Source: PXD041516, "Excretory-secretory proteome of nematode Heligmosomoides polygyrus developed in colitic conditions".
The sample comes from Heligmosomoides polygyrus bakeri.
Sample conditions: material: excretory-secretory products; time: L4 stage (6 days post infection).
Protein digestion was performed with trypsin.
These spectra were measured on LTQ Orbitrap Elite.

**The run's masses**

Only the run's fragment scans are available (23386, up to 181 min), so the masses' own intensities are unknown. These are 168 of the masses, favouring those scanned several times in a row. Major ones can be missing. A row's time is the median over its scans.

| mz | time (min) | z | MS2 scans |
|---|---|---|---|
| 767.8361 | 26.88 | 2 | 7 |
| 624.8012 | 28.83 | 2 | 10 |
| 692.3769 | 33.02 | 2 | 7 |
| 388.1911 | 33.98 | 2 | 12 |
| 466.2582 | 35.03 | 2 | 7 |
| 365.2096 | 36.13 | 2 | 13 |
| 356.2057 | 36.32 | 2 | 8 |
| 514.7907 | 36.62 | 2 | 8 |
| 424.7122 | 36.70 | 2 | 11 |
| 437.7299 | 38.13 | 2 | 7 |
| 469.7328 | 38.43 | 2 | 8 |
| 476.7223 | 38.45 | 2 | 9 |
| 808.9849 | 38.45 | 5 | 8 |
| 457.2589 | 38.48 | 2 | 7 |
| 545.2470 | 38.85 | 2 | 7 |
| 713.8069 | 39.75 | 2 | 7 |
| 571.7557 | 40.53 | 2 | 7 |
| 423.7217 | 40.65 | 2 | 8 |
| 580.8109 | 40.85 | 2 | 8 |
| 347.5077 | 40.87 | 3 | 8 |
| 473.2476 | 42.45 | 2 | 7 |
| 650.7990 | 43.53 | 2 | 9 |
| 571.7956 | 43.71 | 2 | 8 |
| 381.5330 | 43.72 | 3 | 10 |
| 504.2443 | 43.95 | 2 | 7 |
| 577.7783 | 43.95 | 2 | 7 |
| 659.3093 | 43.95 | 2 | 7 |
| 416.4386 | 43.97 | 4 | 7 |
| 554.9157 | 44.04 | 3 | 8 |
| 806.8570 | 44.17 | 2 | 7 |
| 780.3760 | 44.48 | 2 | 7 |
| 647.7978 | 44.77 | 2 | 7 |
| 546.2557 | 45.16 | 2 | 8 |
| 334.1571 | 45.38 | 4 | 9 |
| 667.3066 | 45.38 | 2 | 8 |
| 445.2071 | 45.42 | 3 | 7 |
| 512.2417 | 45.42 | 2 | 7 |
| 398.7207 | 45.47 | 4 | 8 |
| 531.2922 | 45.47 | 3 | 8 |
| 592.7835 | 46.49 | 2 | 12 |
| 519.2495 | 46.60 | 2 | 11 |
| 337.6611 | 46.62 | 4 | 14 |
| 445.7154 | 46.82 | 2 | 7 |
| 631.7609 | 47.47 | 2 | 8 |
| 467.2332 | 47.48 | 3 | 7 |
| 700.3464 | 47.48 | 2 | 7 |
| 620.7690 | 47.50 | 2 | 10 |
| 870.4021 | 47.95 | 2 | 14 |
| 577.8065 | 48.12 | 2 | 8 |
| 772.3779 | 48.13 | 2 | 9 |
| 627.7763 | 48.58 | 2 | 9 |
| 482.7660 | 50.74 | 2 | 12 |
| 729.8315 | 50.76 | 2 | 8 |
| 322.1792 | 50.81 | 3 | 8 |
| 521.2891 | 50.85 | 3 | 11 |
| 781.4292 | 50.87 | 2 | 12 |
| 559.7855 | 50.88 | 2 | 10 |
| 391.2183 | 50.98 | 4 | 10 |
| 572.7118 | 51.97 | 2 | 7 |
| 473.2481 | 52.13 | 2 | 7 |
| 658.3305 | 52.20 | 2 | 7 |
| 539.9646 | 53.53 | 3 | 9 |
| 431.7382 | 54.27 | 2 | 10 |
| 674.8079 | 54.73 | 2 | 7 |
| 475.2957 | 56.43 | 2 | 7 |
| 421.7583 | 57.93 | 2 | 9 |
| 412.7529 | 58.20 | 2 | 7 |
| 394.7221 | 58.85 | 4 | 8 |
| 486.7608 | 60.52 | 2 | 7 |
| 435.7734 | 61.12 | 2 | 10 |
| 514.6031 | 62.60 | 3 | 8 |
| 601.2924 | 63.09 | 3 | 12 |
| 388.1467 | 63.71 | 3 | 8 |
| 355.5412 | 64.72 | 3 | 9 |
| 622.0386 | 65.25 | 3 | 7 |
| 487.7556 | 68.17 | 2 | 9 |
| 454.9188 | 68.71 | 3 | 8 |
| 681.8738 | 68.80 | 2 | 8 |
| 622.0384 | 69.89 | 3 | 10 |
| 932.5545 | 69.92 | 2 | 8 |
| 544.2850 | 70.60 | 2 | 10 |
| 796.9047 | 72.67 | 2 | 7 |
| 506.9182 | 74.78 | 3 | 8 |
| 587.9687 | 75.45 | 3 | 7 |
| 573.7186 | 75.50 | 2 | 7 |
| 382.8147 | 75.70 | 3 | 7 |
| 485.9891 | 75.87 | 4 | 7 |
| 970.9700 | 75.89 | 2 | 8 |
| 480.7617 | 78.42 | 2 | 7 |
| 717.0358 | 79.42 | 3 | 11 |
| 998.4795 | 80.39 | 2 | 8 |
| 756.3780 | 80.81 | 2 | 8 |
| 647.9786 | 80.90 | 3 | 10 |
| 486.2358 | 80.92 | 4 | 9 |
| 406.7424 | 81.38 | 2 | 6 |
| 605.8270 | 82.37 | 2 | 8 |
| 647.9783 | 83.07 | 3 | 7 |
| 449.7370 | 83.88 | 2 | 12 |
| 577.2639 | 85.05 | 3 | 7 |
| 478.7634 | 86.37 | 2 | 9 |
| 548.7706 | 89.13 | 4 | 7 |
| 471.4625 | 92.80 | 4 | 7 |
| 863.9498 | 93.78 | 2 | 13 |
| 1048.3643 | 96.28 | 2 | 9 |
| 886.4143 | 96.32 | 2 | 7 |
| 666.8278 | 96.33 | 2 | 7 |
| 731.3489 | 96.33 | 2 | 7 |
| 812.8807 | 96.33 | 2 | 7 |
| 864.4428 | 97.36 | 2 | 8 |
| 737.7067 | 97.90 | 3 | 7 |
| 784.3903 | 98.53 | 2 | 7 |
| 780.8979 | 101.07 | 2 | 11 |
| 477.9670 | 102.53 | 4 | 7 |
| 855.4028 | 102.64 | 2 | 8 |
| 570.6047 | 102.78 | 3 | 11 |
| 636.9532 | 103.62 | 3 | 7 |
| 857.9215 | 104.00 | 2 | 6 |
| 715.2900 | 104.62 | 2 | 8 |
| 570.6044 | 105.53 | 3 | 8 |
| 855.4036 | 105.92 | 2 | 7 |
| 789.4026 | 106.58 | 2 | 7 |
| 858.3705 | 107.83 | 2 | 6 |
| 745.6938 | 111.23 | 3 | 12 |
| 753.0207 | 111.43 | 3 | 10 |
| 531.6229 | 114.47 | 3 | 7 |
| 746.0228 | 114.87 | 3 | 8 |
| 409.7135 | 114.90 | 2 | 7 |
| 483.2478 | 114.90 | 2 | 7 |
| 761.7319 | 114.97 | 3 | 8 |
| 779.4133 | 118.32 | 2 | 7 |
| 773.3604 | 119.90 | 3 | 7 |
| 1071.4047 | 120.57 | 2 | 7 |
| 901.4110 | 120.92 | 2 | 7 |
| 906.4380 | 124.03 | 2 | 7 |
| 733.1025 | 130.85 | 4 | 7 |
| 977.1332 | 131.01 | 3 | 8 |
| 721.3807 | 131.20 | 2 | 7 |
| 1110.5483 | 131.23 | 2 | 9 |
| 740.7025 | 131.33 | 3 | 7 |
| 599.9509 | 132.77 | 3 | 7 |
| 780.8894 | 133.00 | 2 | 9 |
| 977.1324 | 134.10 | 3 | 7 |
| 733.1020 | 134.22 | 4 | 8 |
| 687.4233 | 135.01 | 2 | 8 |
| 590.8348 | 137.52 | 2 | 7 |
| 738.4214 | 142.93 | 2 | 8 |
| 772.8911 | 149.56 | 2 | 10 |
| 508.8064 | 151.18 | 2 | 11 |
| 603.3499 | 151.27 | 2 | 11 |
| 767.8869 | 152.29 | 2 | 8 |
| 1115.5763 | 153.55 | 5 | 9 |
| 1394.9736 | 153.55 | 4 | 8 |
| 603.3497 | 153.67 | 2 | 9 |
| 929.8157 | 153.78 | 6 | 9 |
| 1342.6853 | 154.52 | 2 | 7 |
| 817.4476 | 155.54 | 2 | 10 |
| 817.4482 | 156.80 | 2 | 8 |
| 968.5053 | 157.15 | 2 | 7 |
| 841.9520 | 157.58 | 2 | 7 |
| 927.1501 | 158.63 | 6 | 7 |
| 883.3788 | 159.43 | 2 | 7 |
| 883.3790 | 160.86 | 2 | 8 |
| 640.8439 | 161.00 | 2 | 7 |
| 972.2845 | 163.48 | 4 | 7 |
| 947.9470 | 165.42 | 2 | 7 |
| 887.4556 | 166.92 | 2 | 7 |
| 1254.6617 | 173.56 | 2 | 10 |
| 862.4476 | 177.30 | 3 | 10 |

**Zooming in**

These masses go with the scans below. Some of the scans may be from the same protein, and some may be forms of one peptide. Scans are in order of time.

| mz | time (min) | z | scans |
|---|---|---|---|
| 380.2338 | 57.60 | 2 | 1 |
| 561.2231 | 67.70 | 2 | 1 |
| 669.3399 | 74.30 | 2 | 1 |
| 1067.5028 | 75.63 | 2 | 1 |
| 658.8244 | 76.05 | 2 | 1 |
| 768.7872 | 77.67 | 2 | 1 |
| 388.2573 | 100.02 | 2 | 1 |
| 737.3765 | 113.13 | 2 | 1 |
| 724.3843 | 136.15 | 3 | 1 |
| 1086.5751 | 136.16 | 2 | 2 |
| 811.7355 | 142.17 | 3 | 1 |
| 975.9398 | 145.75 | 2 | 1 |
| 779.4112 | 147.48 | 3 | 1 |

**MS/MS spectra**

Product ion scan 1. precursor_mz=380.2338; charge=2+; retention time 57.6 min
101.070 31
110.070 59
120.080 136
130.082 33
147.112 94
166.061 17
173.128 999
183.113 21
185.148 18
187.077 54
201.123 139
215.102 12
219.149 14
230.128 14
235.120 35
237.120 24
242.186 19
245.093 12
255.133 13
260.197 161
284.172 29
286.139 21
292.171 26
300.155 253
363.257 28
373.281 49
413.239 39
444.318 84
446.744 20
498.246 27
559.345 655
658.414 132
Fragment assignments:
mz,ion
147.112,y1+ +K
260.197,y2+ +L
373.281,y3+ +L
444.318,y4+ +A
559.345,y5+ +D
658.414,y6+ +V
201.123,b2+ +TV
242.186,y2-H2O+
183.113,b2-H2O+
173.128,a2+
215.102,internal VD
286.139,internal VDA
300.155,internal DAL
413.239,internal DALL
Top hit: TVDALLK (prob. 0.99)

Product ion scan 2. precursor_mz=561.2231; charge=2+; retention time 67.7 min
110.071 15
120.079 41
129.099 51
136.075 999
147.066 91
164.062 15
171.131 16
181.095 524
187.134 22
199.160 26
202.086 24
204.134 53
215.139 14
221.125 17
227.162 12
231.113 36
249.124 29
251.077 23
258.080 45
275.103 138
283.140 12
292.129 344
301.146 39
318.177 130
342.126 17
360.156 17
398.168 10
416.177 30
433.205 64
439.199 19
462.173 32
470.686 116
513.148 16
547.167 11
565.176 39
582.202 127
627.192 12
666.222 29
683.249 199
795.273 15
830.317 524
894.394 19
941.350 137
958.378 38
Fragment assignments:
mz,ion
204.134,y2+ +GK
318.177,y3+ +N
433.205,y4+ +D
582.202,y5+ +C[Methylthio]
683.249,y6+ +T
342.126,y6++
830.317,y7+ +F
958.378,y8+ +Q
292.129,b2+ +YQ
439.199,b3+ +F
416.177,y4-NH3+
565.176,y5-NH3+
666.222,y6-NH3+
941.350,y8-NH3+
470.686,y8-H2O++
275.103,b2-NH3+
231.113,internal FT-H2O
249.124,internal FT
513.148,internal FTC[Methylthio]D
120.079,imm. F
136.075,imm. Y
Top hit: YQFTC[Methylthio]DNGK (prob. 0.99)

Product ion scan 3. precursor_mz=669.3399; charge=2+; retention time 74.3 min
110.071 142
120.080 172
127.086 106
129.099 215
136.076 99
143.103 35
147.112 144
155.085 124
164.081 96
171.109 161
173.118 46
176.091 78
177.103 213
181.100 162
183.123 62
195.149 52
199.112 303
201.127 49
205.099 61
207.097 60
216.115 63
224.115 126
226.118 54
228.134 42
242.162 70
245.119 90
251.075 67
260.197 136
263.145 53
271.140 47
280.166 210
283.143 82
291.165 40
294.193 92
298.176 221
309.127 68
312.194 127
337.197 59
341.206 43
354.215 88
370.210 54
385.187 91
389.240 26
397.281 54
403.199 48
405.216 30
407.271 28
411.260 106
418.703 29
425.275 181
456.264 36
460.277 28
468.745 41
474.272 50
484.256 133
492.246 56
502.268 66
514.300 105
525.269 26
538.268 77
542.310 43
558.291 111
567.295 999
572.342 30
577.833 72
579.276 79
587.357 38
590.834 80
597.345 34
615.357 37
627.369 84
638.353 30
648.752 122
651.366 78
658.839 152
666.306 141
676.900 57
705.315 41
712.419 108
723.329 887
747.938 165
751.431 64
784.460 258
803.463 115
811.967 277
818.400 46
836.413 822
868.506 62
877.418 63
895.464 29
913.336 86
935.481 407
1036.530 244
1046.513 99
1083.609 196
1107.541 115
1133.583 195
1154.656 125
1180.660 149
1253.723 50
Fragment assignments:
mz,ion
147.112,y1+ +K
291.165,y3+ +GS
405.216,y4+ +N
492.246,y5+ +S
579.276,y6+ +S
666.306,y7+ +S
723.329,y8+ +G
836.413,y9+ +L
935.481,y10+ +V
1036.530,y11+ +T
1133.583,y12+ +P
567.295,y12++
205.099,b2+ +GF
403.199,b4+ +PT
502.268,b5+ +V
615.357,b6+ +L
705.315,y8-H2O+
818.400,y9-H2O+
558.291,y12-H2O++
385.187,b4-H2O+
484.256,b5-H2O+
597.345,b6-H2O+
177.103,a2+
474.272,a5+
587.357,a6+
280.166,internal PTV-H2O
298.176,internal PTV
411.260,internal PTVL
120.080,imm. F
Top hit: GFPTVLGSSSNGSK (prob. 0.99)

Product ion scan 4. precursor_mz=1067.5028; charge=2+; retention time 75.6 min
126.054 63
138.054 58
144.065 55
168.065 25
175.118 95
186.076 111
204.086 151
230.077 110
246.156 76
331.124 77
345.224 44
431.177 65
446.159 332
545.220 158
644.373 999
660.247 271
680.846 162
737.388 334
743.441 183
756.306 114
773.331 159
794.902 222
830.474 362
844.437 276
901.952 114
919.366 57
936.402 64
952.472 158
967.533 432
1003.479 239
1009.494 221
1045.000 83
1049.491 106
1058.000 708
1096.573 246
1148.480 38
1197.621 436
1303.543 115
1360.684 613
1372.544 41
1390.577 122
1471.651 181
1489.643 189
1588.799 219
Fragment assignments:
mz,ion
175.118,y1+ +R
246.156,y2+ +A
345.224,y3+ +V
644.373,y6+ +PTT
743.441,y7+ +V
830.474,y8+ +S
967.533,y9+ +H
1096.573,y10+ +E
1197.621,y11+ +T
1360.684,y12+ +Y
680.846,y12++
737.388,y13++ +I
1588.799,y14+ +D
794.902,y14++
844.437,y15++ +V
901.952,y16++ +D
952.472,y17++ +T
1009.494,y18++ +N
230.077,b2+ +DN
331.124,b3+ +T
545.220,b5+ +DV
660.247,b6+ +D
773.331,b7+ +I
936.402,b8+ +Y
1303.543,b11+ +TEH
1390.577,b12+ +S
1489.643,b13+ +V
756.306,b7-NH3+
919.366,b8-NH3+
1148.480,b10-H2O+
1058.000,parent-H2O++
431.177,internal TDVD
Top hit: DNTDVDIYTEHSVPTTVAR picked at isotope +1 (prob. 0.90)

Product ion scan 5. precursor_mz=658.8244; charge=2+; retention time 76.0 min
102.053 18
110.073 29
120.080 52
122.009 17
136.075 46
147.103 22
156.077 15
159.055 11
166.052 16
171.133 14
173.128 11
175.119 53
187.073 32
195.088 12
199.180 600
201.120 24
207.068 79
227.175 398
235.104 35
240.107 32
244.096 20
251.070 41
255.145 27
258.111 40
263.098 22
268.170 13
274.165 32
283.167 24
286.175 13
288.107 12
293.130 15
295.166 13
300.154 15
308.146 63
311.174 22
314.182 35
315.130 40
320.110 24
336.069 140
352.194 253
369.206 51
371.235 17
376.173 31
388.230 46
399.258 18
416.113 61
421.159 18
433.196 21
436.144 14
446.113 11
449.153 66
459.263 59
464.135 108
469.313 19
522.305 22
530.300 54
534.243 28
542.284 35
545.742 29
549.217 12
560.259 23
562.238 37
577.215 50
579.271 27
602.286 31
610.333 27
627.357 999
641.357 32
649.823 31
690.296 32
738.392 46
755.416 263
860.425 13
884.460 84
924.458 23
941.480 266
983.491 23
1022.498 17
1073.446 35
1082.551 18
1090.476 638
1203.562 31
Fragment assignments:
mz,ion
175.119,y1+ +R
388.230,y3+ +NV
459.263,y4+ +A
530.300,y5+ +A
627.357,y6+ +P
314.182,y6++
755.416,y7+ +Q
884.460,y8+ +E
941.480,y9+ +G
1090.476,y10+ +C[Methylthio]
545.742,y10++
1203.562,y11+ +L
602.286,y11++
227.175,b2+ +LL
376.173,b3+ +C[Methylthio]
433.196,b4+ +G
562.238,b5+ +E
690.296,b6+ +Q
610.333,y6-NH3+
738.392,y7-NH3+
924.458,y9-NH3+
1073.446,y10-NH3+
199.180,a2+
534.243,a5+
649.823,parent-H2O++
187.073,internal GE
258.111,internal EQ
315.130,internal GEQ
320.110,internal LC[Methylthio]G
336.069,internal C[Methylthio]GE
449.153,internal LC[Methylthio]GE
Top hit: LLC[Methylthio]GEQPAANVR (prob. 0.99)

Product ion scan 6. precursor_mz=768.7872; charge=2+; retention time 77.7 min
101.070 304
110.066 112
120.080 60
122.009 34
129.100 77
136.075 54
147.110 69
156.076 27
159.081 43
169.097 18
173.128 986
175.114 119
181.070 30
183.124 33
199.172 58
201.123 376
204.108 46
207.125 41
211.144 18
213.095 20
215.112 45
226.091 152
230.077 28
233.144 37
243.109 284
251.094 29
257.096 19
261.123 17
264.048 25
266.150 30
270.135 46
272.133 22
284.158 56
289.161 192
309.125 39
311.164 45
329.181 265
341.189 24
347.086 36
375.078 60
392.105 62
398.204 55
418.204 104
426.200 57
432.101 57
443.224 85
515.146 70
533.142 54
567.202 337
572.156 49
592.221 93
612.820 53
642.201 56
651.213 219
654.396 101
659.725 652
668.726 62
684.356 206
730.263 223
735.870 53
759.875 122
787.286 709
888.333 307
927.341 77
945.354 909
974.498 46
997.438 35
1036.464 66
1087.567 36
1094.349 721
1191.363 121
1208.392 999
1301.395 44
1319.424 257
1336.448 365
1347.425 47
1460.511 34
Fragment assignments:
mz,ion
289.161,y2+ +NR
418.204,y3+ +E
567.202,y4+ +C[Methylthio]
730.263,y5+ +Y
787.286,y6+ +G
888.333,y7+ +T
945.354,y8+ +G
1094.349,y9+ +C[Methylthio]
1208.392,y10+ +N
1336.448,y11+ +Q
668.726,y11++
201.123,b2+ +SI
329.181,b3+ +Q
443.224,b4+ +N
592.221,b5+ +C[Methylthio]
272.133,y2-NH3+
927.341,y8-H2O+
1191.363,y10-NH3+
1319.424,y11-NH3+
659.725,y11-H2O++
426.200,b4-NH3+
173.128,a2+
215.112,internal QN-CO
243.109,internal QN
264.048,internal NC[Methylthio]
392.105,internal QNC[Methylthio]
101.070,imm. Q
136.075,imm. Y
Top hit: SIQNC[Methylthio]GTGYC[Methylthio]ENR (prob. 0.99)

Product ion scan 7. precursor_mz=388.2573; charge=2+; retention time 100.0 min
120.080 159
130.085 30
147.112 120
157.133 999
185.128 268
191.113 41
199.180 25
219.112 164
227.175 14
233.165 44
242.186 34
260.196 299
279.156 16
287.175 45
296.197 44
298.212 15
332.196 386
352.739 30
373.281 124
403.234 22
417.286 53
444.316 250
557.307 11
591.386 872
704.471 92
Fragment assignments:
mz,ion
147.112,y1+ +K
260.196,y2+ +I
373.281,y3+ +I
444.316,y4+ +A
591.386,y5+ +F
296.197,y5++
704.471,y6+ +L
352.739,y6++
185.128,b2+ +AL
332.196,b3+ +F
403.234,b4+ +A
130.085,y1-NH3+
242.186,y2-H2O+
157.133,a2+
199.180,internal II-CO
219.112,internal FA
227.175,internal II
298.212,internal AII
120.080,imm. F
Top hit: ALFAIIK (prob. 0.98)

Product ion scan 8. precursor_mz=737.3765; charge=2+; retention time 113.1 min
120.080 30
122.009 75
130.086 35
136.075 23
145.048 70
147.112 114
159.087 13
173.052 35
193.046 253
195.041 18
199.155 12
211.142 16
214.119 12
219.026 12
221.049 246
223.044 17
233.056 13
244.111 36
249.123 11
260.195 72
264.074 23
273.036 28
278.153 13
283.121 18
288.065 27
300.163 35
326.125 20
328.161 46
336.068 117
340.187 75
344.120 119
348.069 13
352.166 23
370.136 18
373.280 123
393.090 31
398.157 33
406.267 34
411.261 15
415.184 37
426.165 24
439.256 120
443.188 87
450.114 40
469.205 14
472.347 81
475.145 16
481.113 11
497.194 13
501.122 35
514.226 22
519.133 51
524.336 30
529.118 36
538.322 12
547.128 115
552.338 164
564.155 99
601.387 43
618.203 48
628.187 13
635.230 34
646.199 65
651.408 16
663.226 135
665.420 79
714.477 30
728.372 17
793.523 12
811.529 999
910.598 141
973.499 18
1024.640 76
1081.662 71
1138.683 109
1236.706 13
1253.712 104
Fragment assignments:
mz,ion
147.112,y1+ +K
260.195,y2+ +I
373.280,y3+ +L
472.347,y4+ +V
601.387,y5+ +E
714.477,y6+ +L
811.529,y7+ +P
406.267,y7++
910.598,y8+ +V
1024.640,y9+ +N
1081.662,y10+ +G
1138.683,y11+ +G
1253.712,y12+ +D
336.068,b3+ +C[Methylthio]AD
393.090,b4+ +G
450.114,b5+ +G
564.155,b6+ +N
663.226,b7+ +V
130.086,y1-NH3+
793.523,y7-H2O+
547.128,b6-NH3+
646.199,b7-NH3+
122.009,a1+
193.046,a2+
635.230,a7+
728.372,parent-H2O++
214.119,internal NV
328.161,internal GGNV
340.187,internal PLE
344.120,internal DGGN
439.256,internal VPLE
552.338,internal PLEVL
665.420,internal PLEVLI
Top hit: C[Methylthio]ADGGNVPLEVLIK (prob. 0.99)

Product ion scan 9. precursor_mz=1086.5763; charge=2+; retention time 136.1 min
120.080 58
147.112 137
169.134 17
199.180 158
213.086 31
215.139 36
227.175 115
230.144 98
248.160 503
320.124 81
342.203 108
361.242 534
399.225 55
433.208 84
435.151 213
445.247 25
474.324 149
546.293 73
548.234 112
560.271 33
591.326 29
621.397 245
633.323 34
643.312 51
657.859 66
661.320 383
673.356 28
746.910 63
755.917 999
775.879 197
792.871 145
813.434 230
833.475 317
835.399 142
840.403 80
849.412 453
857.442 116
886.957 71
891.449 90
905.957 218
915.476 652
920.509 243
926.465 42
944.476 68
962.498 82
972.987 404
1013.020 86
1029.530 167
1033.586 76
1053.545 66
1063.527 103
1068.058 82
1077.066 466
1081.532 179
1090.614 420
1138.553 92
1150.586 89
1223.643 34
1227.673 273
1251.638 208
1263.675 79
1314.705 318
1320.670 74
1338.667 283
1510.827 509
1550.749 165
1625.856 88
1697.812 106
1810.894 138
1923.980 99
Fragment assignments:
mz,ion
147.112,y1+ +K
248.160,y2+ +T
361.242,y3+ +L
474.324,y4+ +I
621.397,y5+ +F
833.475,y7+ +PD
920.509,y8+ +S
1033.586,y9+ +L
1090.614,y10+ +G
1227.673,y11+ +H
1314.705,y12+ +S
657.859,y12++
1510.827,y14+ +PV
755.917,y14++
1625.856,y15+ +D
813.434,y15++
886.957,y16++ +F
915.476,y17++ +G
972.987,y18++ +D
1029.530,y19++ +L
227.175,b2+ +IL
342.203,b3+ +D
399.225,b4+ +G
546.293,b5+ +F
661.320,b6+ +D
857.442,b8+ +PV
944.476,b9+ +S
1081.532,b10+ +H
1138.553,b11+ +G
1251.638,b12+ +L
1338.667,b13+ +S
1550.749,b15+ +PD
775.879,b15++
1697.812,b16+ +F
849.412,b16++
1810.894,b17+ +I
905.957,b17++
1923.980,b18+ +L
962.498,b18++
1013.020,b19++ +T
746.910,y14-H2O++
643.312,b6-H2O+
926.465,b9-H2O+
1063.527,b10-H2O+
1320.670,b13-H2O+
840.403,b16-H2O++
199.180,a2+
633.323,a6+
1223.643,a12+
1077.066,parent-H2O++
213.086,internal DP
215.139,internal LT
320.124,internal DGF
433.208,internal LDGF
435.151,internal DGFD
591.326,internal PVSHGL
120.080,imm. F
Top hit: ILDGFDPVSHGLSPDFILTK picked at isotope +1 (prob. 0.99)

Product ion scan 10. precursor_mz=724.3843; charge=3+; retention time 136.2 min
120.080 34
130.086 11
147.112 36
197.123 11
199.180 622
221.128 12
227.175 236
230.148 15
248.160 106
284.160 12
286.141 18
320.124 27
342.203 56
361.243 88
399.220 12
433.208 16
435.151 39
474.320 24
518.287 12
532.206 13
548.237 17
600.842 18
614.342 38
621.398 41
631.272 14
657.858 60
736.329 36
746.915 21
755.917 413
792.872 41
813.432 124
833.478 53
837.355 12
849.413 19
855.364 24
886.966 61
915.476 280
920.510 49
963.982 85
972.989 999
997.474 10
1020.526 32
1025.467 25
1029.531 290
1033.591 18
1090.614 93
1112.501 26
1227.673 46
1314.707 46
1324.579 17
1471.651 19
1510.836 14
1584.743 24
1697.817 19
Fragment assignments:
mz,ion
147.112,y1+ +K
248.160,y2+ +T
361.243,y3+ +L
621.398,y5+ +FI
833.478,y7+ +PD
920.510,y8+ +S
1033.591,y9+ +L
1090.614,y10+ +G
1227.673,y11+ +H
614.342,y11++
1314.707,y12+ +S
657.858,y12++
1510.836,y14+ +PV
755.917,y14++
813.432,y15++ +D
886.966,y16++ +F
915.476,y17++ +G
972.989,y18++ +D
1029.531,y19++ +L
227.175,b2+ +IL
342.203,b3+ +D
399.220,b4+ +G
1697.817,b16+
849.413,b16++
130.086,y1-NH3+
230.148,y2-H2O+
746.915,y14-H2O++
963.982,y18-H2O++
1020.526,y19-H2O++
199.180,a2+
284.160,internal PVS
286.141,internal LDG
320.124,internal DGF
433.208,internal LDGF
435.151,internal DGFD
120.080,imm. F
Top hit: ILDGFDPVSHGLSPDFILTK (prob. 0.99)

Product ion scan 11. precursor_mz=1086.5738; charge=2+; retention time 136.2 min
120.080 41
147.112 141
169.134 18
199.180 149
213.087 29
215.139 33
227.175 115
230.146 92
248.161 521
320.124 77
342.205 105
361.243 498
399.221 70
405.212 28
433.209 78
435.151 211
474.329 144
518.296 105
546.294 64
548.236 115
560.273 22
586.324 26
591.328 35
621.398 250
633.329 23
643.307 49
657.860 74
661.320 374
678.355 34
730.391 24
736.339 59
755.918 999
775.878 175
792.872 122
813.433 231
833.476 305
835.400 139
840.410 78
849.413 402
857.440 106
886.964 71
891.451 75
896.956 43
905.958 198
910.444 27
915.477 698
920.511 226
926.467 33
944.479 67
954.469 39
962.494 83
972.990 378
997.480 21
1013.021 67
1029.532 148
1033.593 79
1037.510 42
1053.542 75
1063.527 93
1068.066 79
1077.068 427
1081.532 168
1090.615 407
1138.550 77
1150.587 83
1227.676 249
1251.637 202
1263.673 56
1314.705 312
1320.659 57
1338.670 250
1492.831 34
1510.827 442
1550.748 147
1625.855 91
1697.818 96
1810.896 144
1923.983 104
Fragment assignments:
mz,ion
147.112,y1+ +K
248.161,y2+ +T
361.243,y3+ +L
474.329,y4+ +I
621.398,y5+ +F
833.476,y7+ +PD
920.511,y8+ +S
1033.593,y9+ +L
1090.615,y10+ +G
1227.676,y11+ +H
1314.705,y12+ +S
657.860,y12++
1510.827,y14+ +PV
755.918,y14++
1625.855,y15+ +D
813.433,y15++
886.964,y16++ +F
915.477,y17++ +G
972.990,y18++ +D
1029.532,y19++ +L
227.175,b2+ +IL
342.205,b3+ +D
399.221,b4+ +G
546.294,b5+ +F
661.320,b6+ +D
857.440,b8+ +PV
944.479,b9+ +S
1081.532,b10+ +H
1138.550,b11+ +G
1251.637,b12+ +L
1338.670,b13+ +S
1550.748,b15+ +PD
775.878,b15++
1697.818,b16+ +F
849.413,b16++
1810.896,b17+ +I
905.958,b17++
1923.983,b18+ +L
962.494,b18++
1013.021,b19++ +T
643.307,b6-H2O+
926.467,b9-H2O+
1063.527,b10-H2O+
1320.659,b13-H2O+
840.410,b16-H2O++
896.956,b17-H2O++
199.180,a2+
518.296,a5+
633.329,a6+
1053.542,a10+
1077.068,parent-H2O++
213.087,internal DP
215.139,internal LT
320.124,internal DGF
433.209,internal LDGF
435.151,internal DGFD
586.324,internal PDFIL
591.328,internal PVSHGL
120.080,imm. F
Top hit: ILDGFDPVSHGLSPDFILTK picked at isotope +1 (prob. 0.99)

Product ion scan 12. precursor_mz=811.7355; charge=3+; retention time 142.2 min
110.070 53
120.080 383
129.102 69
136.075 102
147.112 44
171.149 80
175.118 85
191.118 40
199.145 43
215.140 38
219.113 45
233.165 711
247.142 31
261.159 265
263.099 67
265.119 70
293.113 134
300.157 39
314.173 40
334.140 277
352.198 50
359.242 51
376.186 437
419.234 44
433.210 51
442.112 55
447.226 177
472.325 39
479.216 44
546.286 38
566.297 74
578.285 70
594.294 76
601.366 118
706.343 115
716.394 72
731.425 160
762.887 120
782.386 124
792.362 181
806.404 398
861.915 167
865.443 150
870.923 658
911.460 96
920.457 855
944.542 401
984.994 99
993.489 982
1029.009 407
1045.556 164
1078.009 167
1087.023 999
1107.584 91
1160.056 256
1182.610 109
Fragment assignments:
mz,ion
175.118,y1+ +R
359.242,y3+ +IA
472.325,y4+ +I
601.366,y5+ +E
716.394,y6+ +D
1045.556,y9+ +TEV
1182.610,y10+ +H
706.343,y12++ +ND
762.887,y13++ +L
806.404,y14++ +S
870.923,y15++ +E
920.457,y16++ +V
1087.023,y19++ +DAF
261.159,b2+ +LF
376.186,b3+ +D
447.226,b4+ +A
594.294,b5+ +F
861.915,y15-H2O++
911.460,y16-H2O++
984.994,y17-H2O++
1078.009,y19-H2O++
233.165,a2+
566.297,a5+
191.118,internal AF-CO
219.113,internal AF
247.142,internal FV
334.140,internal FDA
433.210,internal DAFV
110.070,imm. H
120.080,imm. F
Top hit: LFDAFVESLNDHTEVDEIIAR (prob. 0.99)

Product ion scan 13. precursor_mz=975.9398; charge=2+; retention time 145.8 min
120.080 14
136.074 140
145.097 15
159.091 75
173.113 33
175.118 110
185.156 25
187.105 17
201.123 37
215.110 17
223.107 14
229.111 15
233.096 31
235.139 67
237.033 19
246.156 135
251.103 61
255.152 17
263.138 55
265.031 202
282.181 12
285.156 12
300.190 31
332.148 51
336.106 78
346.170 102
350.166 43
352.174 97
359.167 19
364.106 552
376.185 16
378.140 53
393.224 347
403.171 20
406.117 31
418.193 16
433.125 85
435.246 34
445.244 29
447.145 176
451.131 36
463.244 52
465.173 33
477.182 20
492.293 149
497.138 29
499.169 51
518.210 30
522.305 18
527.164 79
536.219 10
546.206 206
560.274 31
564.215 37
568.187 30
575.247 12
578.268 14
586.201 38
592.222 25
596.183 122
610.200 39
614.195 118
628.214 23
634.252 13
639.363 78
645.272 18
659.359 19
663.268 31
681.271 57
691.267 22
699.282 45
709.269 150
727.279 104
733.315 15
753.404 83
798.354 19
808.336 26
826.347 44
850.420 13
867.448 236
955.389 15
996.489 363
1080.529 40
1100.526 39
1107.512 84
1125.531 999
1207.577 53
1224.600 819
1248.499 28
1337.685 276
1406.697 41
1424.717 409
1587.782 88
Fragment assignments:
mz,ion
175.118,y1+ +R
246.156,y2+ +A
393.224,y3+ +F
492.293,y4+ +V
639.363,y5+ +F
753.404,y6+ +N
867.448,y7+ +N
996.489,y8+ +E
1125.531,y9+ +E
1224.600,y10+ +V
1337.685,y11+ +L
1424.717,y12+ +S
1587.782,y13+ +Y
265.031,b2+ +C[Methylthio]D
527.164,b4+ +VY
614.195,b5+ +S
727.279,b6+ +L
826.347,b7+ +V
955.389,b8+ +E
850.420,y7-NH3+
1107.512,y9-H2O+
1207.577,y10-NH3+
1406.697,y12-H2O+
596.183,b5-H2O+
709.269,b6-H2O+
808.336,b7-H2O+
237.033,a2+
336.106,a3+
499.169,a4+
586.201,a5+
699.282,a6+
798.354,a7+
201.123,internal SL
223.107,internal YS-CO
251.103,internal YS
263.138,internal VY
282.181,internal SLV-H2O
300.190,internal SLV
120.080,imm. F
136.074,imm. Y
Top hit: C[Methylthio]DVYSLVEENNFVFAR (prob. 0.99)

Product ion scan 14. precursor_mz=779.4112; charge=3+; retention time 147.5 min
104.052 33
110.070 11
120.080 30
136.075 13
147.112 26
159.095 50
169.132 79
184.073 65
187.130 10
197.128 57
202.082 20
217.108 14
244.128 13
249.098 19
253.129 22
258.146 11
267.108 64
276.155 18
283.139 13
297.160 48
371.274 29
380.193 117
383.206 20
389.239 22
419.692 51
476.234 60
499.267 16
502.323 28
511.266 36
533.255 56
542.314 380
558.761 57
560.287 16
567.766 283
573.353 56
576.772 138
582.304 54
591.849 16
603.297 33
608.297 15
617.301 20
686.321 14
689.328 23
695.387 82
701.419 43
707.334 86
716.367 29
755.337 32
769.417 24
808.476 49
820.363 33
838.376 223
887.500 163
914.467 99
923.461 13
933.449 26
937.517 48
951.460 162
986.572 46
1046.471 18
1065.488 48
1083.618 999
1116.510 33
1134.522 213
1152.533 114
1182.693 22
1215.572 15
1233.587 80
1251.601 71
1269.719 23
Fragment assignments:
mz,ion
147.112,y1+ +K
276.155,y2+ +E
389.239,y3+ +L
502.323,y4+ +L
701.419,y6+ +QA
887.500,y7+ +W
986.572,y8+ +V
1083.618,y9+ +P
542.314,y9++
1182.693,y10+ +V
591.849,y10++
1269.719,y11+ +S
267.108,b2+ +EH
380.193,b3+ +L
707.334,b6+ +PTE
838.376,b7+ +M
419.692,b7++
951.460,b8+ +L
476.234,b8++
533.255,b9++ +N
1152.533,b10+ +S
576.772,b10++
1251.601,b11+ +V
258.146,y2-H2O+
249.098,b2-H2O+
560.287,b5-H2O+
689.328,b6-H2O+
820.363,b7-H2O+
933.449,b8-H2O+
1134.522,b10-H2O+
567.766,b10-H2O++
1233.587,b11-H2O+
617.301,b11-H2O++
923.461,a8+
169.132,internal VP-CO
184.073,internal NS-H2O
197.128,internal VP
202.082,internal NS
383.206,internal PVW
499.267,internal WQAL
511.266,internal PVWQ
582.304,internal PVWQA
686.321,internal PTEMLN
695.387,internal PVWQAL
104.052,imm. M
110.070,imm. H
Top hit: EHLPTEMLNSVPVWQALLEK picked at isotope +2 (prob. 0.99)

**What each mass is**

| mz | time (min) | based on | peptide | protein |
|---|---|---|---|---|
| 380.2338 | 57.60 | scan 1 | TVDALLK | SCP domain-containing protein (A0A183F334) |
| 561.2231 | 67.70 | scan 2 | YQFTC[Methylthio]DNGK | Secreted protein (A0A183FDQ7) |
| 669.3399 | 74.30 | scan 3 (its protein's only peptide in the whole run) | GFPTVLGSSSNGSK | WD_REPEATS_REGION domain-containing protein (A0A183GC65) (rests on one peptide) |
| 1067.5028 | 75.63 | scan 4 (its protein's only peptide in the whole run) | DNTDVDIYTEHSVPTTVAR picked at isotope +1 | WD_REPEATS_REGION domain-containing protein (A0A183GC65) (rests on one peptide) |
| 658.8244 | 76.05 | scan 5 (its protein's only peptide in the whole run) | LLC[Methylthio]GEQPAANVR | Transthyretin-like family protein (A0A183F9X2) (rests on one peptide) |
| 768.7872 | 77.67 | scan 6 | SIQNC[Methylthio]GTGYC[Methylthio]ENR | INVERT_DEFENSINS domain-containing protein (A0A183GA34) |
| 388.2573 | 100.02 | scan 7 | ALFAIIK | L-dopachrome isomerase (A0A3P8DRG6) |
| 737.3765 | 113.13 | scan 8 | C[Methylthio]ADGGNVPLEVLIK | INVERT_DEFENSINS domain-containing protein (A0A183GA34) |
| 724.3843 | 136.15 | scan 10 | ILDGFDPVSHGLSPDFILTK | Selenide, water dikinase (A0A8L8KGX1) |
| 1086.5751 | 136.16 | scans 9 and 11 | ILDGFDPVSHGLSPDFILTK picked at isotope +1 | Selenide, water dikinase (A0A8L8KGX1) |
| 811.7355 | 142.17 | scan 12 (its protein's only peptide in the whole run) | LFDAFVESLNDHTEVDEIIAR | NRDE family protein (A0A183FIY1) (rests on one peptide) |
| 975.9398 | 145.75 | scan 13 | C[Methylthio]DVYSLVEENNFVFAR | Secreted protein (A0A183FDQ7) |
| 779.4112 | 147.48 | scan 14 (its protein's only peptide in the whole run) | EHLPTEMLNSVPVWQALLEK picked at isotope +2 | TROVE domain-containing protein (A0A3P8B1H4) (rests on one peptide) |

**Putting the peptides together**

- Scans 2 and 13: 2 peptides of Secreted protein (HPBE_LOCUS4418, A0A183FDQ7). These scans cover residues 21-36 and 71-79 of its 90 residues.
- Scans 3 and 4: 2 peptides of WD_REPEATS_REGION domain-containing protein (HPBE_LOCUS19739, A0A183GC65). These scans cover residues 24-37 and 53-71 of its 379 residues.
- Scans 6 and 8: 2 peptides of INVERT_DEFENSINS domain-containing protein (HPBE_LOCUS18843, A0A183GA34). These scans cover residues 47-59 and 70-83 of its 86 residues.